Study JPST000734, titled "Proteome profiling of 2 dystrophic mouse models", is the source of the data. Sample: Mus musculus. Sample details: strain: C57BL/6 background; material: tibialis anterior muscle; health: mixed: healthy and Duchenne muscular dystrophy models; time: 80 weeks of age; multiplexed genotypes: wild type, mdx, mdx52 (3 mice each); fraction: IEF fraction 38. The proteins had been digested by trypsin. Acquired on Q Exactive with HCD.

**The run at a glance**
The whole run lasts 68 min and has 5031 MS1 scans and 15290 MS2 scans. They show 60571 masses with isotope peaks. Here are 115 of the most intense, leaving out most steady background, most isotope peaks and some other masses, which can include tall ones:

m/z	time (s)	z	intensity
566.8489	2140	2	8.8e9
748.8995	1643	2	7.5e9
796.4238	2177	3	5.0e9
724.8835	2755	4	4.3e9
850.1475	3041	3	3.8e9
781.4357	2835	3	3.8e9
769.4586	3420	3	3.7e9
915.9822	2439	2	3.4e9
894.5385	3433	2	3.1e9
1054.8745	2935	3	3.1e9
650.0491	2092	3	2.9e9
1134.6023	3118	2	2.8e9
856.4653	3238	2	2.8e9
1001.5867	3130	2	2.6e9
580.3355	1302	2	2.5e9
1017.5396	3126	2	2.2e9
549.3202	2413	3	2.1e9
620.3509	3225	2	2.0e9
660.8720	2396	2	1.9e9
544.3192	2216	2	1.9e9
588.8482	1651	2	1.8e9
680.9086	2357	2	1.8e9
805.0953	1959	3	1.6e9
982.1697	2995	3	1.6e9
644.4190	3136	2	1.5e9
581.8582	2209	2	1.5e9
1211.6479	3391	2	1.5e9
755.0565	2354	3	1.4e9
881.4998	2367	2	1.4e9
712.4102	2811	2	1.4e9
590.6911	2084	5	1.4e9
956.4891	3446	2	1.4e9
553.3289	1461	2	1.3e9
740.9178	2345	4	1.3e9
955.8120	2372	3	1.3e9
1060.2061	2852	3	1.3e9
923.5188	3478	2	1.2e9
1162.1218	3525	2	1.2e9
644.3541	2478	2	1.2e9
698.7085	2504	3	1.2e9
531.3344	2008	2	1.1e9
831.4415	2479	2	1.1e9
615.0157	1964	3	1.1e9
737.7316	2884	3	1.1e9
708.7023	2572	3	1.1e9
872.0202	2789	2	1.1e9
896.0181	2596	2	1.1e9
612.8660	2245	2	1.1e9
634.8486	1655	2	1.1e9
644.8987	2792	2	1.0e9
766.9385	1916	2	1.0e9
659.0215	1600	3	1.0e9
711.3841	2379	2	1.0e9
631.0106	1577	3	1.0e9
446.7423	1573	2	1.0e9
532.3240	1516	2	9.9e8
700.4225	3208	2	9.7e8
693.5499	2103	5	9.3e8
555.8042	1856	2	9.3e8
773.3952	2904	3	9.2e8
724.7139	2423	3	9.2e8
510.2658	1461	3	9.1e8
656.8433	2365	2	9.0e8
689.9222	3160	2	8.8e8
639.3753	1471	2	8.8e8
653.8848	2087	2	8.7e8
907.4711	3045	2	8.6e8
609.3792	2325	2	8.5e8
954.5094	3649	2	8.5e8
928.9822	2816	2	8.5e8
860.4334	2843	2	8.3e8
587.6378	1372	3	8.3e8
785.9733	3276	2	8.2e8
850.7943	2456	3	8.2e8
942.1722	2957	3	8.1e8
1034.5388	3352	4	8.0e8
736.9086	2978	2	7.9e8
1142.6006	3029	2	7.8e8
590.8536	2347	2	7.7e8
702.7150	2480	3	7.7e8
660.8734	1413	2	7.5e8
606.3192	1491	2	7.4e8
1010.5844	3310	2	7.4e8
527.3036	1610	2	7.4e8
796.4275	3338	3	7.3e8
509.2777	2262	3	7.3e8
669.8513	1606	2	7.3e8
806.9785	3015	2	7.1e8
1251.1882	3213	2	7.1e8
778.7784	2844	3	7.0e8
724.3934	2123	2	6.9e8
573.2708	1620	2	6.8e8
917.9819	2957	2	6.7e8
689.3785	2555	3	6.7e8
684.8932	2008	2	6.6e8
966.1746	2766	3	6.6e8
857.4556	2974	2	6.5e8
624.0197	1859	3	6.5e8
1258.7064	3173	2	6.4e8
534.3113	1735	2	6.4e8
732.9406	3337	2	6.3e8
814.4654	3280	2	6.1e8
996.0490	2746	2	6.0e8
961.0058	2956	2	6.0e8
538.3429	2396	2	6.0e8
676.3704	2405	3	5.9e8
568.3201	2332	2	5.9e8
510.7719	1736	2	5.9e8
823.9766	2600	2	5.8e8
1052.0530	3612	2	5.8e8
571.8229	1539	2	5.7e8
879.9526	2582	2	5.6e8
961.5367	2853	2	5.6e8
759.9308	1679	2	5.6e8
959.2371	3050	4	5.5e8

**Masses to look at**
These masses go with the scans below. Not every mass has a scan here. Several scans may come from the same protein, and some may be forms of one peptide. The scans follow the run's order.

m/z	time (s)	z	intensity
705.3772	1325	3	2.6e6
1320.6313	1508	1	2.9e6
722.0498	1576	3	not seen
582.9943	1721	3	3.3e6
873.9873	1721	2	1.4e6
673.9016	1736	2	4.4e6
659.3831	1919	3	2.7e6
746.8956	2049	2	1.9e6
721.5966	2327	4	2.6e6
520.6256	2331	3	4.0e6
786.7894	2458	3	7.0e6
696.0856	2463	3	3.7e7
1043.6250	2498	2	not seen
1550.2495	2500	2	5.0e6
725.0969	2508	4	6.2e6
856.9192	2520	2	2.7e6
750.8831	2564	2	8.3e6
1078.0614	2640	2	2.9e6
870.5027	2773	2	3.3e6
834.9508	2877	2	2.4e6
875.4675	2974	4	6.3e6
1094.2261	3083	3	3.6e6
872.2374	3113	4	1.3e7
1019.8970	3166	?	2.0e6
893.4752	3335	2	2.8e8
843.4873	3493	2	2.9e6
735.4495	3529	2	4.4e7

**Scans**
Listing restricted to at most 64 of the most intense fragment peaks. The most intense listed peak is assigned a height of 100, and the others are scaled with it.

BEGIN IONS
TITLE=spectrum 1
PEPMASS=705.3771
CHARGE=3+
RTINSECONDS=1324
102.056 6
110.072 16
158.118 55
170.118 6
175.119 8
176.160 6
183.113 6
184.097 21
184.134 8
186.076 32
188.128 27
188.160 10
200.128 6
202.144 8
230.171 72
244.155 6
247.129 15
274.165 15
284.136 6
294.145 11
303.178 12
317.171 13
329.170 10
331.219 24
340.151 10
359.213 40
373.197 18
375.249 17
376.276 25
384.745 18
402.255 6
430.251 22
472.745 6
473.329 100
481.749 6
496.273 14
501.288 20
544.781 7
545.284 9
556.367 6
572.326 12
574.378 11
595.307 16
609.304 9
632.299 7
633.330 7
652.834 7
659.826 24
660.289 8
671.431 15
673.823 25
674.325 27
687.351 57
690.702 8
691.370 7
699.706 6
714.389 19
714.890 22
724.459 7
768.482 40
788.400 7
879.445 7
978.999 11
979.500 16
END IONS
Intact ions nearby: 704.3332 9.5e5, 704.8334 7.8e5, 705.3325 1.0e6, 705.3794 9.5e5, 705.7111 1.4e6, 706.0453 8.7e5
Peak annotations:
  376.28 y1
  473.33 y2
  574.38 y3
  671.43 y4
  768.48 y5
  384.75 y5++
  714.39 y11++
  359.21 b1
  430.25 b2
  501.29 b3
  572.33 b4
  687.35 b5
  788.40 b6
  544.78 b9++
  609.30 b10++
  673.82 b11++
  556.37 y3-H2O
  331.22 a1
  402.26 a2
  699.71 precursor-NH3+++
  102.06 immonium E
  230.17 cleaved tag
  545.28 b9++ isotope
  674.33 b11++ isotope
  714.89 y11++ isotope
Likeliest peptide: [TMT6plex]-EAAADTSGREEPPTPK[TMT6plex] - 0.99
Source protein: Formin-like protein 1 (Fmnl1, Q9JL26)

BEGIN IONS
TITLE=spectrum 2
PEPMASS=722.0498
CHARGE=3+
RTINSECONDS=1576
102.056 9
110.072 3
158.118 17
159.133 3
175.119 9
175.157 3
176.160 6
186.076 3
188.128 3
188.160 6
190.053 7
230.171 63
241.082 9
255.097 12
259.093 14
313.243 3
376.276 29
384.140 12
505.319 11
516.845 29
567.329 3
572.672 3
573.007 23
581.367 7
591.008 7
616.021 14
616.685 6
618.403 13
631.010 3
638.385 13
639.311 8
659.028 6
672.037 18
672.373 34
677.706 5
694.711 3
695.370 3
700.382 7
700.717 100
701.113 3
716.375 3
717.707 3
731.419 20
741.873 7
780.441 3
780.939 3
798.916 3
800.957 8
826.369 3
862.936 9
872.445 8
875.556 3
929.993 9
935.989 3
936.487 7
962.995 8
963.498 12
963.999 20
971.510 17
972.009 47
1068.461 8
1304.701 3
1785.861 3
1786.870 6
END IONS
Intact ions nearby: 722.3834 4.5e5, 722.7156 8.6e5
Peak annotations:
  376.28 y1
  505.32 y2
  618.40 y3
  516.85 y5++
  581.37 y6++
  638.39 y7++
  731.42 y9++
  573.01 y11+++
  616.02 y12+++
  190.05 b1
  800.96 y10-NH3++
  255.10 b2-CH4SO
  384.14 b3-CH4SO
  639.31 b5-CH4SO
  1068.46 b9-CH4SO
  700.72 precursor-CH4SO+++
  716.38 precursor-NH3+++
  102.06 immonium E
  230.17 cleaved tag
Likeliest peptide: [Acetyl]-M[Oxidation]EEVRGENEGK[TMT6plex]LEK[TMT6plex] - 0.99
Source protein: Transcription elongation factor A protein-like 3 (Tceal3, Q8R0A5)

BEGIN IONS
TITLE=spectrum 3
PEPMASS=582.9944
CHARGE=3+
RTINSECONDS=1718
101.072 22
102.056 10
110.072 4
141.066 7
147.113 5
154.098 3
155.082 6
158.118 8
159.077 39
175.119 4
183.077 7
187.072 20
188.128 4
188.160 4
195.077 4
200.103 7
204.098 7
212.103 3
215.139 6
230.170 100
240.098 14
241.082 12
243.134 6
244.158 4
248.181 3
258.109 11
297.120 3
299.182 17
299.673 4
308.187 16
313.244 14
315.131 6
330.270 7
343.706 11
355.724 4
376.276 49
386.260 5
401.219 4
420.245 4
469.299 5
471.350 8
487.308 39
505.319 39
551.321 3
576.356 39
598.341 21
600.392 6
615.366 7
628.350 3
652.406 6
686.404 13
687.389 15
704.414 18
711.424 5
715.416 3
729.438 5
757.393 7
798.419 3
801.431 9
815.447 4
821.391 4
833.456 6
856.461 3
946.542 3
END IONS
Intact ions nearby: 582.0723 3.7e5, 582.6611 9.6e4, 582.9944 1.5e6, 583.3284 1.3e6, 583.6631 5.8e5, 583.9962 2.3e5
Peak annotations:
  376.28 y1
  505.32 y2
  576.36 y3
  704.41 y4
  833.46 y5
  946.54 y6
  652.41 y7++
  187.07 b2
  315.13 b3
  801.43 b5
  401.22 b5++
  487.31 y2-H2O
  244.16 y2-H2O++
  686.40 y4-H2O
  687.39 y4-NH3
  343.71 y4-H2O++
  815.45 y5-H2O
  297.12 b3-H2O
  159.08 a2
  200.10 int. AQ
  215.14 int. LE-CO
  240.10 int. QE-H2O
  243.13 int. LE
  258.11 int. QE
  471.35 int. K[TMT6plex]L
  600.39 int. EK[TMT6plex]L
  615.37 int. QEK[TMT6plex]
  729.44 int. EK[TMT6plex]LE
  101.07 immonium Q
  102.06 immonium E
  230.17 cleaved tag
Likeliest peptide: DAQEK[TMT6plex]LEQAEK[TMT6plex] - 0.99
Source protein: Tropomyosin beta chain (Tpm2, P58774)

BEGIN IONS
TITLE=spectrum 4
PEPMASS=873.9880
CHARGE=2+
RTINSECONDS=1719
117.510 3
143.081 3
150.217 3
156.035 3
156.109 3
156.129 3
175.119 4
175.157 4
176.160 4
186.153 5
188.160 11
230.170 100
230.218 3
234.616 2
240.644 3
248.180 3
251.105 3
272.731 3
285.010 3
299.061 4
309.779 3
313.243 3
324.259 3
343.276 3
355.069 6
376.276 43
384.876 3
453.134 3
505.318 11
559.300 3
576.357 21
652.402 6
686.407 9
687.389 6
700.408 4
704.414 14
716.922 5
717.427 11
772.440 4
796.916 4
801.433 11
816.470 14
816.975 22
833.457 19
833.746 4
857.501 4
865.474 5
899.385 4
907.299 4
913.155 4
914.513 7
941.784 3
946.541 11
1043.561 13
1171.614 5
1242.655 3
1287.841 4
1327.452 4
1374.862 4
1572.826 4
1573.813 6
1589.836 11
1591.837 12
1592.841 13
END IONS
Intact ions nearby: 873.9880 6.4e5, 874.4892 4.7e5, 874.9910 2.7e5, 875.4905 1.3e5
The same neutral mass as scan 3, at another charge and at about the same time. Shared peaks include scan 3's b5, y1, y2, y3, y4, y5, y6 and y7++.
Peak annotations:
  376.28 y1
  505.32 y2
  576.36 y3
  704.41 y4
  833.46 y5
  946.54 y6
  652.40 y7++
  716.92 y8++
  816.47 y10++
  801.43 b5
  914.51 b6
  1043.56 b7
  1171.61 b8
  1242.66 b9
  686.41 y4-H2O
  687.39 y4-NH3
  772.44 y9-NH3++
  865.47 precursor-NH3++
  230.17 cleaved tag
  816.98 y10++ isotope
Likeliest peptide: DAQEK[TMT6plex]LEQAEK[TMT6plex] - 0.99
Source protein: Tropomyosin beta chain (Tpm2, P58774)

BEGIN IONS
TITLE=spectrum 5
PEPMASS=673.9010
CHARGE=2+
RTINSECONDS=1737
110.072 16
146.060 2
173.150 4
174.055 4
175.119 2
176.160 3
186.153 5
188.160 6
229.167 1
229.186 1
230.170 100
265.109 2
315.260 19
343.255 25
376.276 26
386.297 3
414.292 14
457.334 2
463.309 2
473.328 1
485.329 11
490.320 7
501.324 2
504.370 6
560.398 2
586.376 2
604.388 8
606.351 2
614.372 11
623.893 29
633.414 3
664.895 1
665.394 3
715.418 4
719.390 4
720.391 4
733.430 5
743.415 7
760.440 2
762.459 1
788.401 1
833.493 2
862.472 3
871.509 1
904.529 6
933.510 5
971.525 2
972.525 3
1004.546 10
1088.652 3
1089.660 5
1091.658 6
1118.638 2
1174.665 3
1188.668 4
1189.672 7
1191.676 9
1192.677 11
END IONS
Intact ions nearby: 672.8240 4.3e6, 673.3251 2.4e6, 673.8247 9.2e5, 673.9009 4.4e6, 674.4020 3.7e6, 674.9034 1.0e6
Peak annotations:
  376.28 y1
  604.39 y2
  733.43 y3
  862.47 y4
  933.51 y5
  1004.55 y6
  343.26 b1
  414.29 b2
  485.33 b3
  614.37 b4
  743.42 b5
  971.53 b6
  586.38 y2-H2O
  715.42 y3-H2O
  315.26 a1
  386.30 a2
  457.33 a3
  664.90 precursor-H2O++
  665.39 precursor-NH3++
  230.17 cleaved tag
Likeliest peptide: [TMT6plex]-IAAEEK[Succinyl]K[TMT6plex] - 0.90
Source protein: ATP synthase F(0) complex subunit e, mitochondrial (Atp5me, Q06185)

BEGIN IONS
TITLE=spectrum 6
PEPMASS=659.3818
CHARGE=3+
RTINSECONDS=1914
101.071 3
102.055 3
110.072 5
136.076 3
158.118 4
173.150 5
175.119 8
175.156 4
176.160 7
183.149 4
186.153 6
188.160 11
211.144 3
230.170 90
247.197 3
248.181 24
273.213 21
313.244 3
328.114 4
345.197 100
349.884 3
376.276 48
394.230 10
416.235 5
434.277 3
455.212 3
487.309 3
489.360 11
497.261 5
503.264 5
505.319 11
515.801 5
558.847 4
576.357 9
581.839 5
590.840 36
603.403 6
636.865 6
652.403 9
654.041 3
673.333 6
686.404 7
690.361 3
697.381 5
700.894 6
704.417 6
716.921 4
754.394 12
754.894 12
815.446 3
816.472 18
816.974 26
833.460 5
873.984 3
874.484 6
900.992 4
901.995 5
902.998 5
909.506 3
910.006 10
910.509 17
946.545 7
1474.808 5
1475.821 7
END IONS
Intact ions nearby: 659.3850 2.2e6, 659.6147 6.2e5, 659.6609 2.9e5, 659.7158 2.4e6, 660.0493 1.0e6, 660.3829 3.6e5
Compared with scan 4, this peptide measures about 229.16 Da heavier. Shared peaks include that scan's y2, y3, y4, y5, y6, y7++, y8++ and y10++.
Peak annotations:
  376.28 y1
  505.32 y2
  576.36 y3
  704.42 y4
  833.46 y5
  946.55 y6
  652.40 y7++
  716.92 y8++
  816.47 y10++
  345.20 b1
  416.24 b2
  673.33 b4
  515.80 b5++
  636.87 b7++
  700.89 b8++
  487.31 y2-H2O
  686.40 y4-H2O
  815.45 y5-H2O
  101.07 immonium Q
  102.06 immonium E
  230.17 cleaved tag
  816.97 y10++ isotope
Likeliest peptide: [TMT6plex]-DAQEK[TMT6plex]LEQAEK[TMT6plex] - 0.99
Source protein: Tropomyosin beta chain (Tpm2, P58774)

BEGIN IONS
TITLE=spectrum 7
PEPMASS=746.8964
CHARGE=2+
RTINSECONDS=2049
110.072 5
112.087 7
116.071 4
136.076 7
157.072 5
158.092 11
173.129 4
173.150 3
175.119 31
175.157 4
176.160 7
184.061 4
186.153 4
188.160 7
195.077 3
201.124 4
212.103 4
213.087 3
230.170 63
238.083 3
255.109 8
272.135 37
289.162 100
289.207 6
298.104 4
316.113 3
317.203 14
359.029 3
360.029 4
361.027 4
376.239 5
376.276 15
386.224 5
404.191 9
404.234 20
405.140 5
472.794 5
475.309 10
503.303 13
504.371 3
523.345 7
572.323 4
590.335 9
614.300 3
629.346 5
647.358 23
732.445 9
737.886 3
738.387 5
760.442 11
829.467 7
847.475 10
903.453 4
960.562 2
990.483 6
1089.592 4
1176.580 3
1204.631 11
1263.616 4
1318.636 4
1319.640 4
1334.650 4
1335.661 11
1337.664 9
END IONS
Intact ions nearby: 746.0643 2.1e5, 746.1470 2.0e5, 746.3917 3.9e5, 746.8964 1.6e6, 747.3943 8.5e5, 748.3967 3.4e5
Peak annotations:
  175.12 y1
  289.16 y2
  404.19 y3
  903.45 y8
  990.48 y9
  1176.58 y11
  317.20 b1
  404.23 b2
  503.30 b3
  590.34 b4
  647.36 b5
  760.44 b6
  847.48 b7
  960.56 b8
  1089.59 b9
  1204.63 b10
  158.09 y1-NH3
  272.14 y2-NH3
  386.22 b2-H2O
  572.32 b4-H2O
  629.35 b5-H2O
  829.47 b7-H2O
  289.21 a1
  376.24 a2
  475.31 a3
  732.45 a6
  737.89 precursor-H2O++
  738.39 precursor-NH3++
  173.13 int. IS-CO
  201.12 int. IS
  112.09 immonium R-NH3
  230.17 cleaved tag
Likeliest peptide: [TMT6plex]-SSVSGISLEDNR - 0.99
Source protein: PDZ and LIM domain protein 4 (Pdlim4, P70271)

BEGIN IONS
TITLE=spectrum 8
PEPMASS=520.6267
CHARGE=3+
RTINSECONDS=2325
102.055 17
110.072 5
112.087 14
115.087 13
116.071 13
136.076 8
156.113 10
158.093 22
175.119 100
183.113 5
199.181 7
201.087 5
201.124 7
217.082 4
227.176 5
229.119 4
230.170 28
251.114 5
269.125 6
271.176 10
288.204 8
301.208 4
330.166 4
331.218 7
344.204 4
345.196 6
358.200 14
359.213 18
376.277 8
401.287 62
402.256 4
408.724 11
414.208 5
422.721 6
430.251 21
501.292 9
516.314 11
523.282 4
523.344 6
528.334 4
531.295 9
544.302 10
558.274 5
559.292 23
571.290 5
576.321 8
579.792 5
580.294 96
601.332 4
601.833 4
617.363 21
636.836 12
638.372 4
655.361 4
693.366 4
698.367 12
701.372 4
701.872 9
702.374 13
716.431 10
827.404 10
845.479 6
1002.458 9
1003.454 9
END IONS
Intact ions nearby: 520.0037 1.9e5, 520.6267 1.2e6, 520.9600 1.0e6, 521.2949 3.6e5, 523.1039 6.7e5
Peak annotations:
  175.12 y1
  288.20 y2
  401.29 y3
  516.31 y4
  617.36 y5
  716.43 y6
  845.48 y7
  501.29 y8++
  601.33 y10++
  359.21 b1
  430.25 b2
  559.29 b3
  358.20 b4++
  422.72 b5++
  580.29 b8++
  636.84 b9++
  158.09 y1-NH3
  271.18 y2-NH3
  698.37 b4-NH3
  827.40 b5-NH3
  414.21 b5-NH3++
  571.29 b8-H2O++
  331.22 a1
  402.26 a2
  531.30 a3
  183.11 int. VT-H2O
  199.18 int. LL-CO
  201.09 int. AE
  201.12 int. VT
  217.08 int. TD
  227.18 int. LL
  229.12 int. EV
  330.17 int. EVT
  102.06 immonium E
  112.09 immonium R-NH3
  230.17 cleaved tag
  601.83 y10++ isotope
Likeliest peptide: [TMT6plex]-EAEREVTDLLR - 0.99
Source protein: Laminin subunit gamma-1 (Lamc1, P02468)

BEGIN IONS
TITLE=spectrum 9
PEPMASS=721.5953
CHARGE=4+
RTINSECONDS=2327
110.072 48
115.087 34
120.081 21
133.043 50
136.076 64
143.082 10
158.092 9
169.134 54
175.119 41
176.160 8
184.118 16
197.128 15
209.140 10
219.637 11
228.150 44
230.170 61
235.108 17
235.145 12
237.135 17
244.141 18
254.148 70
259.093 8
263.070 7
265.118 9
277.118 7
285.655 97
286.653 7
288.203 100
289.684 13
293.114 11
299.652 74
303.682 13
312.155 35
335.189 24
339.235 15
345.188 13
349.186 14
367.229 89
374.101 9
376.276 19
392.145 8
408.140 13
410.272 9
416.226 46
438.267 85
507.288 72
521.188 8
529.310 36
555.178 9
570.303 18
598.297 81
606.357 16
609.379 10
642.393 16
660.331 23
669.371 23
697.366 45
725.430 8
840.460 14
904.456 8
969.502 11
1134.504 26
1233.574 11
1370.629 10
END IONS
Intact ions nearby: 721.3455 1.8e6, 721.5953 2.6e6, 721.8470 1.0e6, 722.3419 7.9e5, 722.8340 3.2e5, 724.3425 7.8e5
Peak annotations:
  175.12 y1
  288.20 y2
  367.23 b1
  184.12 b1++
  438.27 b2
  219.64 b2++
  598.30 b3
  299.65 b3++
  697.37 b4
  349.19 b4++
  158.09 y1-NH3
  339.24 a1
  410.27 a2
  570.30 a3
  669.37 a4
  312.16 int. PVD
  392.15 int. DFE
  521.19 int. DFEE
  110.07 immonium H
  120.08 immonium F
  133.04 immonium C(cam)
  230.17 cleaved tag
Likeliest peptide: [TMT6plex]-HAC[Carbamidomethyl]VPVDFEEVHVSSNADEEDIR - 0.90
Source protein: Isocitrate dehydrogenase [NAD] subunit gamma 1, mitochondrial (Idh3g, P70404)

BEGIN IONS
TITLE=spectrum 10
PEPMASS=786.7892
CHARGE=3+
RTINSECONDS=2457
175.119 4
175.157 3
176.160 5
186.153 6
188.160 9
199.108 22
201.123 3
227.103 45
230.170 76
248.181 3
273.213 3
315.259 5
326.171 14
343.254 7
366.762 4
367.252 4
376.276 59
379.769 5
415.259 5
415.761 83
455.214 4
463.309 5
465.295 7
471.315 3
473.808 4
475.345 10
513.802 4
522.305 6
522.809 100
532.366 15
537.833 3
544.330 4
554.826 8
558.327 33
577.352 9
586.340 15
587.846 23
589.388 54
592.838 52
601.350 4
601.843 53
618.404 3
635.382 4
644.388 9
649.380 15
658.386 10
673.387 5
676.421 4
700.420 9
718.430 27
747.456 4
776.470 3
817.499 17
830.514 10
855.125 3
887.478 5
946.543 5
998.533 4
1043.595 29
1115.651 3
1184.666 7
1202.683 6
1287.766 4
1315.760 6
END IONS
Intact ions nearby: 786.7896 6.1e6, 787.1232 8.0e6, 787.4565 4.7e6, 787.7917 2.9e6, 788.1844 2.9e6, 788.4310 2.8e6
Peak annotations:
  376.28 y1
  475.35 y2
  532.37 y3
  589.39 y4
  718.43 y5
  817.50 y6
  946.54 y7
  1043.60 y8
  522.31 y8++
  830.51 b4
  415.76 b4++
  465.30 b5++
  522.81 b6++
  1115.65 b7
  558.33 b7++
  1202.68 b8
  601.84 b8++
  1315.76 b9
  658.39 b9++
  700.42 y5-H2O
  513.80 b6-H2O++
  1184.67 b8-H2O
  592.84 b8-H2O++
  649.38 b9-H2O++
  1287.77 a9
  199.11 int. PE-CO
  201.12 int. SL
  227.10 int. PE
  326.17 int. PEV
  455.21 int. PEVE
  544.33 int. K[TMT6plex]AD
  230.17 cleaved tag
Likeliest peptide: [TMT6plex]-GK[TMT6plex]ADVDASLPEVEGGVK[TMT6plex] - 0.99
Source protein: AHNAK nucleoprotein (Ahnak, E9Q616)

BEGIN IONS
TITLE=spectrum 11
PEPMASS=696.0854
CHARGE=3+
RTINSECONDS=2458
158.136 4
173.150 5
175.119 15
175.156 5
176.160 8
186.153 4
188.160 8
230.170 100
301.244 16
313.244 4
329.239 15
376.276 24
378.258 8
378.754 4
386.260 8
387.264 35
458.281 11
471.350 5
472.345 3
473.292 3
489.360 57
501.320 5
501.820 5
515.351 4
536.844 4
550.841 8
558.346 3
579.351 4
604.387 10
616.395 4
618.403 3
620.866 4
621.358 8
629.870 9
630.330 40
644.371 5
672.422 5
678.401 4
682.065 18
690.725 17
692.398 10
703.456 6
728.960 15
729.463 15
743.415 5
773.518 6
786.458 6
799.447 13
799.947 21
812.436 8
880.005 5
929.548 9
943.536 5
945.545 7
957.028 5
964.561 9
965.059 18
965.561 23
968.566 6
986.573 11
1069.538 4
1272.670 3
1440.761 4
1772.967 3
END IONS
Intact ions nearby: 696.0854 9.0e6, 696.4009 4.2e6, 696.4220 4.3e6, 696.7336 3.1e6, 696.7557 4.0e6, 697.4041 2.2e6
Peak annotations:
  376.28 y1
  489.36 y2
  604.39 y3
  703.46 y4
  929.55 y6
  986.57 y7
  672.42 y8++
  728.96 y9++
  329.24 b1
  458.28 b2
  630.33 b4
  743.42 b5
  550.84 b6++
  579.35 b7++
  692.40 b9++
  799.45 b11++
  471.35 y2-H2O
  968.57 y7-H2O
  301.24 a1
  230.17 cleaved tag
  729.46 y9++ isotope
  799.95 b11++ isotope
Likeliest peptide: [TMT6plex]-VEGDIK[TMT6plex]GPEVDIK[TMT6plex] - 0.50 / [TMT6plex]-VEGDLK[TMT6plex]GPEVDIK[TMT6plex] - 0.50
The I/L forms fit the peaks equally well.
Source protein: AHNAK nucleoprotein (Ahnak, E9Q616)

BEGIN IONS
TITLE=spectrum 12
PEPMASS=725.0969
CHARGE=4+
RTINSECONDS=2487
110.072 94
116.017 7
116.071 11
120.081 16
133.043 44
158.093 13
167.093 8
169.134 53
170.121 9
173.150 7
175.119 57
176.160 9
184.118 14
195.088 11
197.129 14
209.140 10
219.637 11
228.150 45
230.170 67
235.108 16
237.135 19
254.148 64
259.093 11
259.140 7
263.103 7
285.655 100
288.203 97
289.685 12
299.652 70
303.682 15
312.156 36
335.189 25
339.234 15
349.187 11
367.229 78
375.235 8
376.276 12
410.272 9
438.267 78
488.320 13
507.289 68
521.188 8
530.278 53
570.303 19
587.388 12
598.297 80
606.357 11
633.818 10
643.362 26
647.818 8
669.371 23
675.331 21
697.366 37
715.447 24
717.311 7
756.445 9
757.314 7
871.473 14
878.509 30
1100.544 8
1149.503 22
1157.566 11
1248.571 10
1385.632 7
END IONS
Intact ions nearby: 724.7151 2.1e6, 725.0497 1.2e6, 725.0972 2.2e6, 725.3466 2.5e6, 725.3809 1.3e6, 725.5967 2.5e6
Peak annotations:
  175.12 y1
  288.20 y2
  675.33 y5
  1149.50 y10
  1248.57 y11
  1385.63 y12
  367.23 b1
  184.12 b1++
  438.27 b2
  219.64 b2++
  598.30 b3
  299.65 b3++
  697.37 b4
  349.19 b4++
  158.09 y1-NH3
  339.23 a1
  410.27 a2
  570.30 a3
  669.37 a4
  169.13 int. VP-CO
  197.13 int. VP
  209.14 int. VH-CO
  235.11 int. DF-CO
  237.14 int. VH
  259.09 int. EE
  263.10 int. DF
  312.16 int. PVD
  521.19 int. DFEE
  717.31 int. PVDFEE
  110.07 immonium H
  120.08 immonium F
  133.04 immonium C(cam)
  230.17 cleaved tag
Likeliest peptide: [TMT6plex]-HAC[Carbamidomethyl]VPVDFEEVHVSSNADE[Methyl]EDIR - 0.15 / [TMT6plex]-HAC[Carbamidomethyl]VPVDFEEVHVSSNADEE[Methyl]DIR - 0.15
Same sequence; the site is what is uncertain.
Source protein: Isocitrate dehydrogenase [NAD] subunit gamma 1, mitochondrial (Idh3g, P70404), if the peptide is right

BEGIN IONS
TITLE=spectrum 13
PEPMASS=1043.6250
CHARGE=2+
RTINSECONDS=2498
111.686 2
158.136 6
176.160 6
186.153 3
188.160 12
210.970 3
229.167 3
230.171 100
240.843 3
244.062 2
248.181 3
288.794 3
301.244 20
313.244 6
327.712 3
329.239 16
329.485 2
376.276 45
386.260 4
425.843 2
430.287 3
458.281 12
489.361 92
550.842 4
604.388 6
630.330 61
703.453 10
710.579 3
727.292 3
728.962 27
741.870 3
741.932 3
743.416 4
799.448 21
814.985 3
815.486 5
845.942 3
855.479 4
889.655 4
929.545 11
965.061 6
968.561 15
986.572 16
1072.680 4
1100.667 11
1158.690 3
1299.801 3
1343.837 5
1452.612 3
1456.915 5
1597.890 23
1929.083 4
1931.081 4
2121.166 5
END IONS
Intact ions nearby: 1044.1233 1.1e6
Peak annotations:
  376.28 y1
  489.36 y2
  604.39 y3
  703.45 y4
  929.55 y6
  986.57 y7
  1343.84 y8
  1456.92 y9
  728.96 y9++
  814.99 y11++
  329.24 b1
  458.28 b2
  630.33 b4
  743.42 b5
  1100.67 b6
  550.84 b6++
  741.93 b10++
  1597.89 b11
  799.45 b11++
  968.56 y7-H2O
  301.24 a1
  430.29 a2
  1072.68 a6
  230.17 cleaved tag
  815.49 y11++ isotope
Likeliest peptide: [TMT6plex]-VEGDIK[TMT6plex]GPEVDIK[TMT6plex] - 0.50 / [TMT6plex]-VEGDLK[TMT6plex]GPEVDIK[TMT6plex] - 0.50
The I/L forms fit the peaks equally well.
Source protein: AHNAK nucleoprotein (Ahnak, E9Q616)

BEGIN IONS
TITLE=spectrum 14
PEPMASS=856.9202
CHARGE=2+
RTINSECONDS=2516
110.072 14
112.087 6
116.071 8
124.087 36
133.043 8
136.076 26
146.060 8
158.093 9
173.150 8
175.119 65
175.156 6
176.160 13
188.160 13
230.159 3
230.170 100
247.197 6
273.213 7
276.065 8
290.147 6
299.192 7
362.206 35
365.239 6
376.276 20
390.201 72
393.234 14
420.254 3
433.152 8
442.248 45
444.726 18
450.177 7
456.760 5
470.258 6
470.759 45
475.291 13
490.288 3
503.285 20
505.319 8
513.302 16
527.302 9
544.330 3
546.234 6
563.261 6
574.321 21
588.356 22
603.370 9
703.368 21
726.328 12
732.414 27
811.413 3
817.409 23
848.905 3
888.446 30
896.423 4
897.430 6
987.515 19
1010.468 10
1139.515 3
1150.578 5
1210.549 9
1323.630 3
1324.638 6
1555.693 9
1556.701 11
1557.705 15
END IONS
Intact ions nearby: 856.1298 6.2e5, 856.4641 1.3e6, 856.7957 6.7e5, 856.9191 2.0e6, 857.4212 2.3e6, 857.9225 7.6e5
Peak annotations:
  175.12 y1
  290.15 y2
  450.18 y3
  563.26 y4
  726.33 y5
  896.42 y7
  1010.47 y8
  1139.52 y9
  1210.55 y10
  1323.63 y11
  390.20 b1
  503.29 b2
  574.32 b3
  703.37 b4
  817.41 b5
  888.45 b6
  987.52 b7
  1150.58 b8
  158.09 y1-NH3
  433.15 y3-NH3
  546.23 y4-NH3
  362.21 a1
  475.29 a2
  276.07 int. C[Carbamidomethyl]D
  112.09 immonium R-NH3
  133.04 immonium C(cam)
  136.08 immonium Y
  230.17 cleaved tag
Likeliest peptide: [TMT6plex]-C[Carbamidomethyl]LAENAVYLC[Carbamidomethyl]DR - 0.99
Source protein: Ubiquitin carboxyl-terminal hydrolase 9X (Usp9x, P70398)

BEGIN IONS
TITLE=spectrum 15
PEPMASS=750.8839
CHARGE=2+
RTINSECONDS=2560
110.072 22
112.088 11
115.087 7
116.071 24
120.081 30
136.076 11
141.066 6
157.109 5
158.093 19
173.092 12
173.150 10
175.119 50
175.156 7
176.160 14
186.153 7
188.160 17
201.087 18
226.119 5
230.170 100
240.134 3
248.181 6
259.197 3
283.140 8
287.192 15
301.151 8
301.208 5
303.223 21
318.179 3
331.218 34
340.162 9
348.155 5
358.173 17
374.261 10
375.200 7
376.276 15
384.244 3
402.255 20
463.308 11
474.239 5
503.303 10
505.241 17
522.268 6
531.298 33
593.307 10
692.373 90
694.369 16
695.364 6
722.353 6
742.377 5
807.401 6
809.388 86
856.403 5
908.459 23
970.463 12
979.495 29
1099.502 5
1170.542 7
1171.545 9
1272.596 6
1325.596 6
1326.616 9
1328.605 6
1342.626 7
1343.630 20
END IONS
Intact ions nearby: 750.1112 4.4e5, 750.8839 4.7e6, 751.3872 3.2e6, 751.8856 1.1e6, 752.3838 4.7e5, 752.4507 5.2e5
Peak annotations:
  175.12 y1
  318.18 y2
  375.20 y3
  522.27 y4
  593.31 y5
  692.37 y6
  807.40 y7
  970.46 y8
  1099.50 y9
  1170.54 y10
  331.22 b1
  402.26 b2
  531.30 b3
  809.39 b5
  908.46 b6
  979.50 b7
  157.11 y1-H2O
  158.09 y1-NH3
  301.15 y2-NH3
  358.17 y3-NH3
  505.24 y4-NH3
  384.24 b2-H2O
  303.22 a1
  374.26 a2
  503.30 a3
  173.09 int. AE-CO
  201.09 int. AE
  348.16 int. FGE[Methyl]
  112.09 immonium R-NH3
  120.08 immonium F
  136.08 immonium Y
  230.17 cleaved tag
  1171.55 y10 isotope
Likeliest peptide: [TMT6plex]-TAEYDVAFGE[Methyl]R - 0.90
Source protein: Collagen alpha-1(VI) chain (Col6a1, Q04857)

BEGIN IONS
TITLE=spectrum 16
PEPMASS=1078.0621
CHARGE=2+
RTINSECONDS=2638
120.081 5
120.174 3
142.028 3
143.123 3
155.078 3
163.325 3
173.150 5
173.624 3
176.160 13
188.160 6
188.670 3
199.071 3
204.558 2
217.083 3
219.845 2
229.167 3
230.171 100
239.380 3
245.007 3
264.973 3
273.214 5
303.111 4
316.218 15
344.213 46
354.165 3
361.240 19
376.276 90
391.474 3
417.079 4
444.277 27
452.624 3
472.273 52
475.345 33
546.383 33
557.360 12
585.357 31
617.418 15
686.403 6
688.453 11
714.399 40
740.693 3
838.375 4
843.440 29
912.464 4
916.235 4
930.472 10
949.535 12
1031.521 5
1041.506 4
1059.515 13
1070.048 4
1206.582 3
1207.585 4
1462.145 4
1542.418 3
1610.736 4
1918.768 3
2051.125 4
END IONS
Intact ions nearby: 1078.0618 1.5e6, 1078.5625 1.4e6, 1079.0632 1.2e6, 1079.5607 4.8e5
Peak annotations:
  376.28 y1
  475.35 y2
  546.38 y3
  617.42 y4
  688.45 y5
  949.54 y7
  344.21 b1
  472.27 b2
  585.36 b3
  714.40 b4
  843.44 b5
  930.47 b6
  1059.52 b7
  1206.58 b8
  912.46 b6-H2O
  1041.51 b7-H2O
  316.22 a1
  444.28 a2
  557.36 a3
  686.40 a4
  1031.52 a7
  199.07 int. ES-H2O
  217.08 int. ES
  303.11 int. C[Carbamidomethyl]AA
  120.08 immonium F
  230.17 cleaved tag
  1207.59 b8 isotope
Likeliest peptide: [TMT6plex]-NQLEESEFTC[Carbamidomethyl]AAAVK[TMT6plex] - 0.99
Source protein: Unconventional myosin-XVIIIa (Myo18a, A0A4Y5WWJ7)

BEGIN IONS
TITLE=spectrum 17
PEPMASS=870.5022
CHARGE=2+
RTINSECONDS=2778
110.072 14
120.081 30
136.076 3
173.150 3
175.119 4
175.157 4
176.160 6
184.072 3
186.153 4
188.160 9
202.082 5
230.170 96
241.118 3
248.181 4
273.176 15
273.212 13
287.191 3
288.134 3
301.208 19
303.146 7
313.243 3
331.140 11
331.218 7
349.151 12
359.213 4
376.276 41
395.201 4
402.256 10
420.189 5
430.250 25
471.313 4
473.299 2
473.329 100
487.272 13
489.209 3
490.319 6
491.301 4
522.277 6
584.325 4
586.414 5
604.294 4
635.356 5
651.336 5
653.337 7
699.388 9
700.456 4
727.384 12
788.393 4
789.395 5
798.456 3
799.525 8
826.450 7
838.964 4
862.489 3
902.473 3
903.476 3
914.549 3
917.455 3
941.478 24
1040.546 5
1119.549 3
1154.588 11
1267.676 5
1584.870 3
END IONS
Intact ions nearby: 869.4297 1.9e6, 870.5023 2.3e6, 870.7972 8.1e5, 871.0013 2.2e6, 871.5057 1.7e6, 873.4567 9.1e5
Peak annotations:
  376.28 y1
  473.33 y2
  586.41 y3
  700.46 y4
  799.53 y5
  914.55 y6
  301.21 b1
  430.25 b2
  487.27 b3
  584.33 b4
  727.38 b5
  826.45 b6
  941.48 b7
  1040.55 b8
  1154.59 b9
  1267.68 b10
  273.21 a1
  402.26 a2
  699.39 a5
  798.46 a6
  241.12 int. PE[Methyl]
  230.17 cleaved tag
Likeliest peptide: [TMT6plex]-AEGPE[Methyl]VDVNLPK[TMT6plex] - 0.90
Source protein: AHNAK nucleoprotein (Ahnak, E9Q616)

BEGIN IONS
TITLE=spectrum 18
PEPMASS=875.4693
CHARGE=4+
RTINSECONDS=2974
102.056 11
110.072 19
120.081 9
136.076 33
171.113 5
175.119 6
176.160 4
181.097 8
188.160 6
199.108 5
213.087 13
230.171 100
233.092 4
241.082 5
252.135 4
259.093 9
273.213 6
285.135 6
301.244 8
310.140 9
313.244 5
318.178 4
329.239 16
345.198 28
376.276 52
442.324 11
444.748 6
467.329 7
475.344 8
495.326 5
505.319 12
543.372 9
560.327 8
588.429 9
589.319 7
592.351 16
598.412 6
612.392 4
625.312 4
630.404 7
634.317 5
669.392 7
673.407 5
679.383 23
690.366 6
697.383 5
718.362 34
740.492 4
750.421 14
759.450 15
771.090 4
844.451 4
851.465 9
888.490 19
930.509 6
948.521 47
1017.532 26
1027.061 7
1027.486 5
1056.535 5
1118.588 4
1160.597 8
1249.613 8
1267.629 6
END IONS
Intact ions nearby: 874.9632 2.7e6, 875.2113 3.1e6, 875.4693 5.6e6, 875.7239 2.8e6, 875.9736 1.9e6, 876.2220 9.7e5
Peak annotations:
  376.28 y1
  505.32 y2
  592.35 y3
  679.38 y4
  750.42 y5
  851.47 y6
  948.52 y7
  1160.60 y9
  329.24 b1
  442.32 b2
  543.37 b3
  630.40 b4
  759.45 b5
  888.49 b6
  1017.53 b7
  1267.63 b9
  1027.06 b14++
  930.51 y7-H2O
  612.39 b4-H2O
  1249.61 b9-H2O
  301.24 a1
  171.11 int. PT-CO
  181.10 int. PT-H2O
  199.11 int. PT
  213.09 int. PD
  241.08 int. EE-H2O
  259.09 int. EE
  285.14 int. HF
  310.14 int. PDP
  467.33 int. K[TMT6plex]H-CO
  495.33 int. K[TMT6plex]H
  560.33 int. SDK[TMT6plex]
  673.41 int. LSDK[TMT6plex]
  697.38 int. SDK[TMT6plex]H
  102.06 immonium E
  110.07 immonium H
  120.08 immonium F
  136.08 immonium Y
  230.17 cleaved tag
Likeliest peptide: [TMT6plex]-VLTSEEEYSLLSDK[TMT6plex]HFPDPTASSEK[TMT6plex] via the M+2 peak - 0.99
Source protein: Protein Niban 1 (Niban1, Q3UW53)

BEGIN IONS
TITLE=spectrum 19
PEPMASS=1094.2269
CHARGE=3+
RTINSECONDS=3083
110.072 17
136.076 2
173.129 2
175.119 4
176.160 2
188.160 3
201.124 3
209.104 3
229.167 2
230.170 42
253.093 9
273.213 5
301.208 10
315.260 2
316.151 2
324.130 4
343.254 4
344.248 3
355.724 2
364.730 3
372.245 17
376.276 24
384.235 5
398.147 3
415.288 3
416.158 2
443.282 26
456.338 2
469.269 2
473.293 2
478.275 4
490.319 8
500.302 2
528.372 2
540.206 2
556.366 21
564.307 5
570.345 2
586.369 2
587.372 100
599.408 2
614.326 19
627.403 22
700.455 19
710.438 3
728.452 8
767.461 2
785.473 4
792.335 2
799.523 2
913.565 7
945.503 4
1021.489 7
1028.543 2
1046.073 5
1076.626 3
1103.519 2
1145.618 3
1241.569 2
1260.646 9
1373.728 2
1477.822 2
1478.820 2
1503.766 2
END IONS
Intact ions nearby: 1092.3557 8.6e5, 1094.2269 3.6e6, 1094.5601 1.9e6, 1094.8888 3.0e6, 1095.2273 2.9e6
Peak annotations:
  376.28 y1
  490.32 y2
  587.37 y3
  700.46 y4
  799.52 y5
  913.57 y6
  1076.63 y7
  301.21 b1
  372.25 b2
  443.28 b3
  556.37 b4
  627.40 b5
  728.45 b6
  785.47 b7
  945.50 b8
  1145.62 b10
  1260.65 b11
  1373.73 b12
  1021.49 b18++
  1241.57 b21++
  473.29 y2-NH3
  570.35 y3-NH3
  710.44 b6-H2O
  767.46 b7-H2O
  1028.54 b9-H2O
  273.21 a1
  344.25 a2
  415.29 a3
  528.37 a4
  599.41 a5
  173.13 int. TV-CO
  201.12 int. TV
  209.10 int. AH
  253.09 int. HD
  316.15 int. TVD
  324.13 int. AHD
  416.16 int. HDY
  110.07 immonium H
  136.08 immonium Y
  230.17 cleaved tag
Likeliest peptide: [TMT6plex]-AAALATGC[Carbamidomethyl]TVDIESEAHDYYNVIPNK[TMT6plex] - 0.99
Source protein: Xaa-Arg dipeptidase (Pm20d2, A3KG59)

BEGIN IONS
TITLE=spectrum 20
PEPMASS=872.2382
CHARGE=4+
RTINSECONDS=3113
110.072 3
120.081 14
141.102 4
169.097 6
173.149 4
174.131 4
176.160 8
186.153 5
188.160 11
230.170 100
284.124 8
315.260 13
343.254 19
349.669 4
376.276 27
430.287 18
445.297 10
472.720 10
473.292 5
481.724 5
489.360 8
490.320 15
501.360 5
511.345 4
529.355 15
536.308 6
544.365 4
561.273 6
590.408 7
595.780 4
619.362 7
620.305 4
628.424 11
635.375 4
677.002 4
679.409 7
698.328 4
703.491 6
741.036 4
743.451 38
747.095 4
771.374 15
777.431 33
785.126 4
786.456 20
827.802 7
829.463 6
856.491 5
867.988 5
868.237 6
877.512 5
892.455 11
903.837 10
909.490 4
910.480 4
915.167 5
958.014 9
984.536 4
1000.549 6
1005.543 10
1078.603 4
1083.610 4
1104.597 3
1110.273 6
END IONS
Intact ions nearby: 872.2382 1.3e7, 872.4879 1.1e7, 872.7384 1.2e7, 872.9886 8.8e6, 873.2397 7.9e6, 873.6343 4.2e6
Peak annotations:
  376.28 y1
  490.32 y2
  619.36 y3
  777.43 y5
  892.46 y6
  1005.54 y7
  958.01 y12++
  829.46 y15+++
  915.17 y17+++
  343.25 b1
  430.29 b2
  529.36 b3
  628.42 b4
  743.45 b5
  1000.55 b7
  679.41 b8++
  786.46 b10++
  747.10 b13+++
  827.80 b15+++
  903.84 b17+++
  473.29 y2-NH3
  511.35 b3-H2O
  315.26 a1
  501.36 a3
  867.99 precursor-NH3++++
  120.08 immonium F
  230.17 cleaved tag
  868.24 precursor-NH3++++ isotope
Likeliest peptide: [TMT6plex]-LSVVDQEK[TMT6plex]VDK[TMT6plex]FM[Dioxidation]IELDGTENK[TMT6plex] - 0.85
Source protein: Beta-enolase (Eno3, P21550)

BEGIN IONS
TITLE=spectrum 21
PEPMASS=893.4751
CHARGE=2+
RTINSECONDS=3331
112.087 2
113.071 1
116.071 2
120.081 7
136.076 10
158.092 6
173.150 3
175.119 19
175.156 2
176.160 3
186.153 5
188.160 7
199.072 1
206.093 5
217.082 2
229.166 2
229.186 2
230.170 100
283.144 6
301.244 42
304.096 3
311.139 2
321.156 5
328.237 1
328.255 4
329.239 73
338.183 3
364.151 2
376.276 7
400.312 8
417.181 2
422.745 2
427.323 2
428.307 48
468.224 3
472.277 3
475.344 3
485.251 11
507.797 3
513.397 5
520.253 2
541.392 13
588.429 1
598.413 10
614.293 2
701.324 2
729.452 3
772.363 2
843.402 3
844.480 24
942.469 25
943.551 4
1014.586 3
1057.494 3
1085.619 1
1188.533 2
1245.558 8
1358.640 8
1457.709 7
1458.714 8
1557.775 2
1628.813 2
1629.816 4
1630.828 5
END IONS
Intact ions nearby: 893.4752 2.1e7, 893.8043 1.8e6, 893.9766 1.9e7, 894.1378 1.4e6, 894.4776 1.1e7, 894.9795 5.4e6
Peak annotations:
  175.12 y1
  338.18 y2
  485.25 y3
  614.29 y4
  701.32 y5
  772.36 y6
  843.40 y7
  942.47 y8
  1057.49 y9
  1188.53 y10
  1245.56 y11
  1358.64 y12
  1457.71 y13
  329.24 b1
  428.31 b2
  541.39 b3
  598.41 b4
  729.45 b5
  844.48 b6
  943.55 b7
  1014.59 b8
  1085.62 b9
  158.09 y1-NH3
  321.16 y2-NH3
  468.22 y3-NH3
  301.24 a1
  400.31 a2
  513.40 a3
  199.07 int. SE-H2O
  217.08 int. SE
  283.14 int. FY-CO
  304.10 int. GMD
  311.14 int. FY
  364.15 int. SEF
  417.18 int. IGMD
  112.09 immonium R-NH3
  120.08 immonium F
  136.08 immonium Y
  230.17 cleaved tag
  1458.71 y13 isotope
Likeliest peptide: [TMT6plex]-VVIGMDVAASEFYR - 0.99
Source protein: Beta-enolase (Eno3, P21550) (or a close relative)

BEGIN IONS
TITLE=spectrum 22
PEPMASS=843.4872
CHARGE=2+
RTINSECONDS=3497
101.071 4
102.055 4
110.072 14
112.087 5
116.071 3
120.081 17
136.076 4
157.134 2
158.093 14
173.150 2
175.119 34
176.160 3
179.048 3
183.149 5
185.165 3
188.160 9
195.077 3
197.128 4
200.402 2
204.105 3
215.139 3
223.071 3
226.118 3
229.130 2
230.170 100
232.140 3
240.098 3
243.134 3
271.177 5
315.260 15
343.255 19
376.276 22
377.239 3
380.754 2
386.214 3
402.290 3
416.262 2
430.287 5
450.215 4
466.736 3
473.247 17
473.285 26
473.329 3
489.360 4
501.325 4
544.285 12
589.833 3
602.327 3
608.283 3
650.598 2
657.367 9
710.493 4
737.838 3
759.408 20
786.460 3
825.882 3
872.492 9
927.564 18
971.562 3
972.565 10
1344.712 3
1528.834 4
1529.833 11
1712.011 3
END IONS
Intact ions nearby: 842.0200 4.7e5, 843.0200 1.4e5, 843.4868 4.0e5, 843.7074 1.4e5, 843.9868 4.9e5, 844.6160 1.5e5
Peak annotations:
  175.12 y1
  416.26 y4
  473.29 y5
  602.33 y6
  927.56 y9
  343.26 b1
  430.29 b2
  501.33 b3
  759.41 b5
  872.49 b6
  971.56 b7
  158.09 y1-NH3
  271.18 y2-NH3
  315.26 a1
  402.29 a2
  473.33 a3
  102.06 immonium E
  112.09 immonium R-NH3
  230.17 cleaved tag
Likeliest peptide: [TMT6plex]-LSAE[Methyl]DLVLEGAGLR - 0.75 / [TMT6plex]-LSAED[Methyl]LVLEGAGLR - 0.15
Same sequence; the site is what is uncertain.
Source protein: Laminin subunit gamma-1 (Lamc1, P02468)

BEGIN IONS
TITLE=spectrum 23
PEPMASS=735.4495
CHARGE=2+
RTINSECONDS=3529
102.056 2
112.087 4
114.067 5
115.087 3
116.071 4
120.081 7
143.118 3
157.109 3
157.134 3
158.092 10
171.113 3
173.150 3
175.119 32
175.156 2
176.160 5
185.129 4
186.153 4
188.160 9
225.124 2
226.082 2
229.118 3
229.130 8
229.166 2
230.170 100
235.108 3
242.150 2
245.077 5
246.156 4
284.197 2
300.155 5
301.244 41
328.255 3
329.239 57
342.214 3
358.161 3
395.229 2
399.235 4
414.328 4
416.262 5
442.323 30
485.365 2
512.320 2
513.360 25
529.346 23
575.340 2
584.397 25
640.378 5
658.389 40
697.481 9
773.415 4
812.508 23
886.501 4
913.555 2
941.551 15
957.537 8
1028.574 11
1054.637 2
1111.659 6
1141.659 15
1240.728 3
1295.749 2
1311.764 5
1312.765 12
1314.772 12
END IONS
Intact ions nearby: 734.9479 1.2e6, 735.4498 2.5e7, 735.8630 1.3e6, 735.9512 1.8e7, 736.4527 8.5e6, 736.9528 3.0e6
Peak annotations:
  175.12 y1
  246.16 y2
  416.26 y4
  529.35 y5
  658.39 y6
  773.42 y7
  886.50 y8
  957.54 y9
  1028.57 y10
  1141.66 y11
  329.24 b1
  442.32 b2
  513.36 b3
  584.40 b4
  697.48 b5
  812.51 b6
  941.55 b7
  1054.64 b8
  1111.66 b9
  157.11 y1-H2O
  158.09 y1-NH3
  229.13 y2-NH3
  342.21 y3-NH3
  399.24 y4-NH3
  512.32 y5-NH3
  640.38 y6-H2O
  301.24 a1
  414.33 a2
  485.37 a3
  913.56 a7
  143.12 int. LG-CO
  157.13 int. LA-CO
  171.11 int. LG
  185.13 int. LA
  229.12 int. LD
  242.15 int. GLA
  245.08 int. DE
  284.20 int. LGL
  300.16 int. ALD
  358.16 int. LDE
  102.06 immonium E
  112.09 immonium R-NH3
  230.17 cleaved tag
Likeliest peptide: [TMT6plex]-VLAALDELGLAR - 0.99
Source protein: Steryl-sulfatase (Sts, P50427)

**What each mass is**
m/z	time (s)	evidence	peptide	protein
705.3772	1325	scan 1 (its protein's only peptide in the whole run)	[TMT6plex]-EAAADTSGREEPPTPK[TMT6plex]	Fmnl1 (rests on one peptide)
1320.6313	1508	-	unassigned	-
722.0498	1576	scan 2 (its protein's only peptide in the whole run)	[Acetyl]-M[Oxidation]EEVRGENEGK[TMT6plex]LEK[TMT6plex]	Tceal3 (rests on one peptide)
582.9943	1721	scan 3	DAQEK[TMT6plex]LEQAEK[TMT6plex]	Tpm2
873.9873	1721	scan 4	DAQEK[TMT6plex]LEQAEK[TMT6plex]	Tpm2
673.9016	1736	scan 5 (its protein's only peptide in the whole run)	[TMT6plex]-IAAEEK[Succinyl]K[TMT6plex]	Atp5me (rests on one peptide)
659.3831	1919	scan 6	[TMT6plex]-DAQEK[TMT6plex]LEQAEK[TMT6plex]	Tpm2
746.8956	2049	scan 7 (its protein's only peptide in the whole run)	[TMT6plex]-SSVSGISLEDNR	Pdlim4 (rests on one peptide)
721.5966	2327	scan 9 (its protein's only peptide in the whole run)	[TMT6plex]-HAC[Carbamidomethyl]VPVDFEEVHVSSNADEEDIR	Idh3g (rests on one peptide)
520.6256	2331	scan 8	[TMT6plex]-EAEREVTDLLR	Lamc1
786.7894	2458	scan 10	[TMT6plex]-GK[TMT6plex]ADVDASLPEVEGGVK[TMT6plex]	Ahnak
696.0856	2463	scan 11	[TMT6plex]-VEGDIK[TMT6plex]GPEVDIK[TMT6plex] (I or L uncertain)	Ahnak
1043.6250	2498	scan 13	[TMT6plex]-VEGDIK[TMT6plex]GPEVDIK[TMT6plex] (I or L uncertain)	Ahnak
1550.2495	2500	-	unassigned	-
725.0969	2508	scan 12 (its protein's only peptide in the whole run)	[TMT6plex]-HAC[Carbamidomethyl]VPVDFEEVHVSSNADE[Methyl]EDIR (only a guess)	Idh3g, if the peptide is right (rests on one peptide)
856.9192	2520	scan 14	[TMT6plex]-C[Carbamidomethyl]LAENAVYLC[Carbamidomethyl]DR	Usp9x
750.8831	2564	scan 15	[TMT6plex]-TAEYDVAFGE[Methyl]R	Col6a1
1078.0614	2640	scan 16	[TMT6plex]-NQLEESEFTC[Carbamidomethyl]AAAVK[TMT6plex]	Myo18a
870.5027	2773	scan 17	[TMT6plex]-AEGPE[Methyl]VDVNLPK[TMT6plex]	Ahnak
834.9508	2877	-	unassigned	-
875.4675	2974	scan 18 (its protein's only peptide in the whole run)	[TMT6plex]-VLTSEEEYSLLSDK[TMT6plex]HFPDPTASSEK[TMT6plex] via the M+2 peak	Niban1 (rests on one peptide)
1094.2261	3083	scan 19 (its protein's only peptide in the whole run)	[TMT6plex]-AAALATGC[Carbamidomethyl]TVDIESEAHDYYNVIPNK[TMT6plex]	Pm20d2 (rests on one peptide)
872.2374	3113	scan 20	[TMT6plex]-LSVVDQEK[TMT6plex]VDK[TMT6plex]FM[Dioxidation]IELDGTENK[TMT6plex]	Eno3
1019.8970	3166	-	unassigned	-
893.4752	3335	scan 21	[TMT6plex]-VVIGMDVAASEFYR	Eno3 (or a close relative)
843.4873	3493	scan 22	[TMT6plex]-LSAE[Methyl]DLVLEGAGLR (site uncertain)	Lamc1
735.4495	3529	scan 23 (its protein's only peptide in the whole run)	[TMT6plex]-VLAALDELGLAR	Sts (rests on one peptide)

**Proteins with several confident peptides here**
- Scans 8 and 22: 2 peptides of Laminin subunit gamma-1 (Lamc1, P02468). These scans cover residues 588-601 and 1075-1085 of its 1607 residues.
- Scans 10, 11, 13 and 17: 3 peptides of AHNAK nucleoprotein (Ahnak, E9Q616). These scans cover residues 763-774, 1460-1476 and 2462-2474 of its 5656 residues.
- Scans 20 and 21: 2 peptides of Beta-enolase (Eno3, P21550). These scans cover residues 82-103 and 240-253 of its 434 residues. 1 of the peptides could also come from a close relative.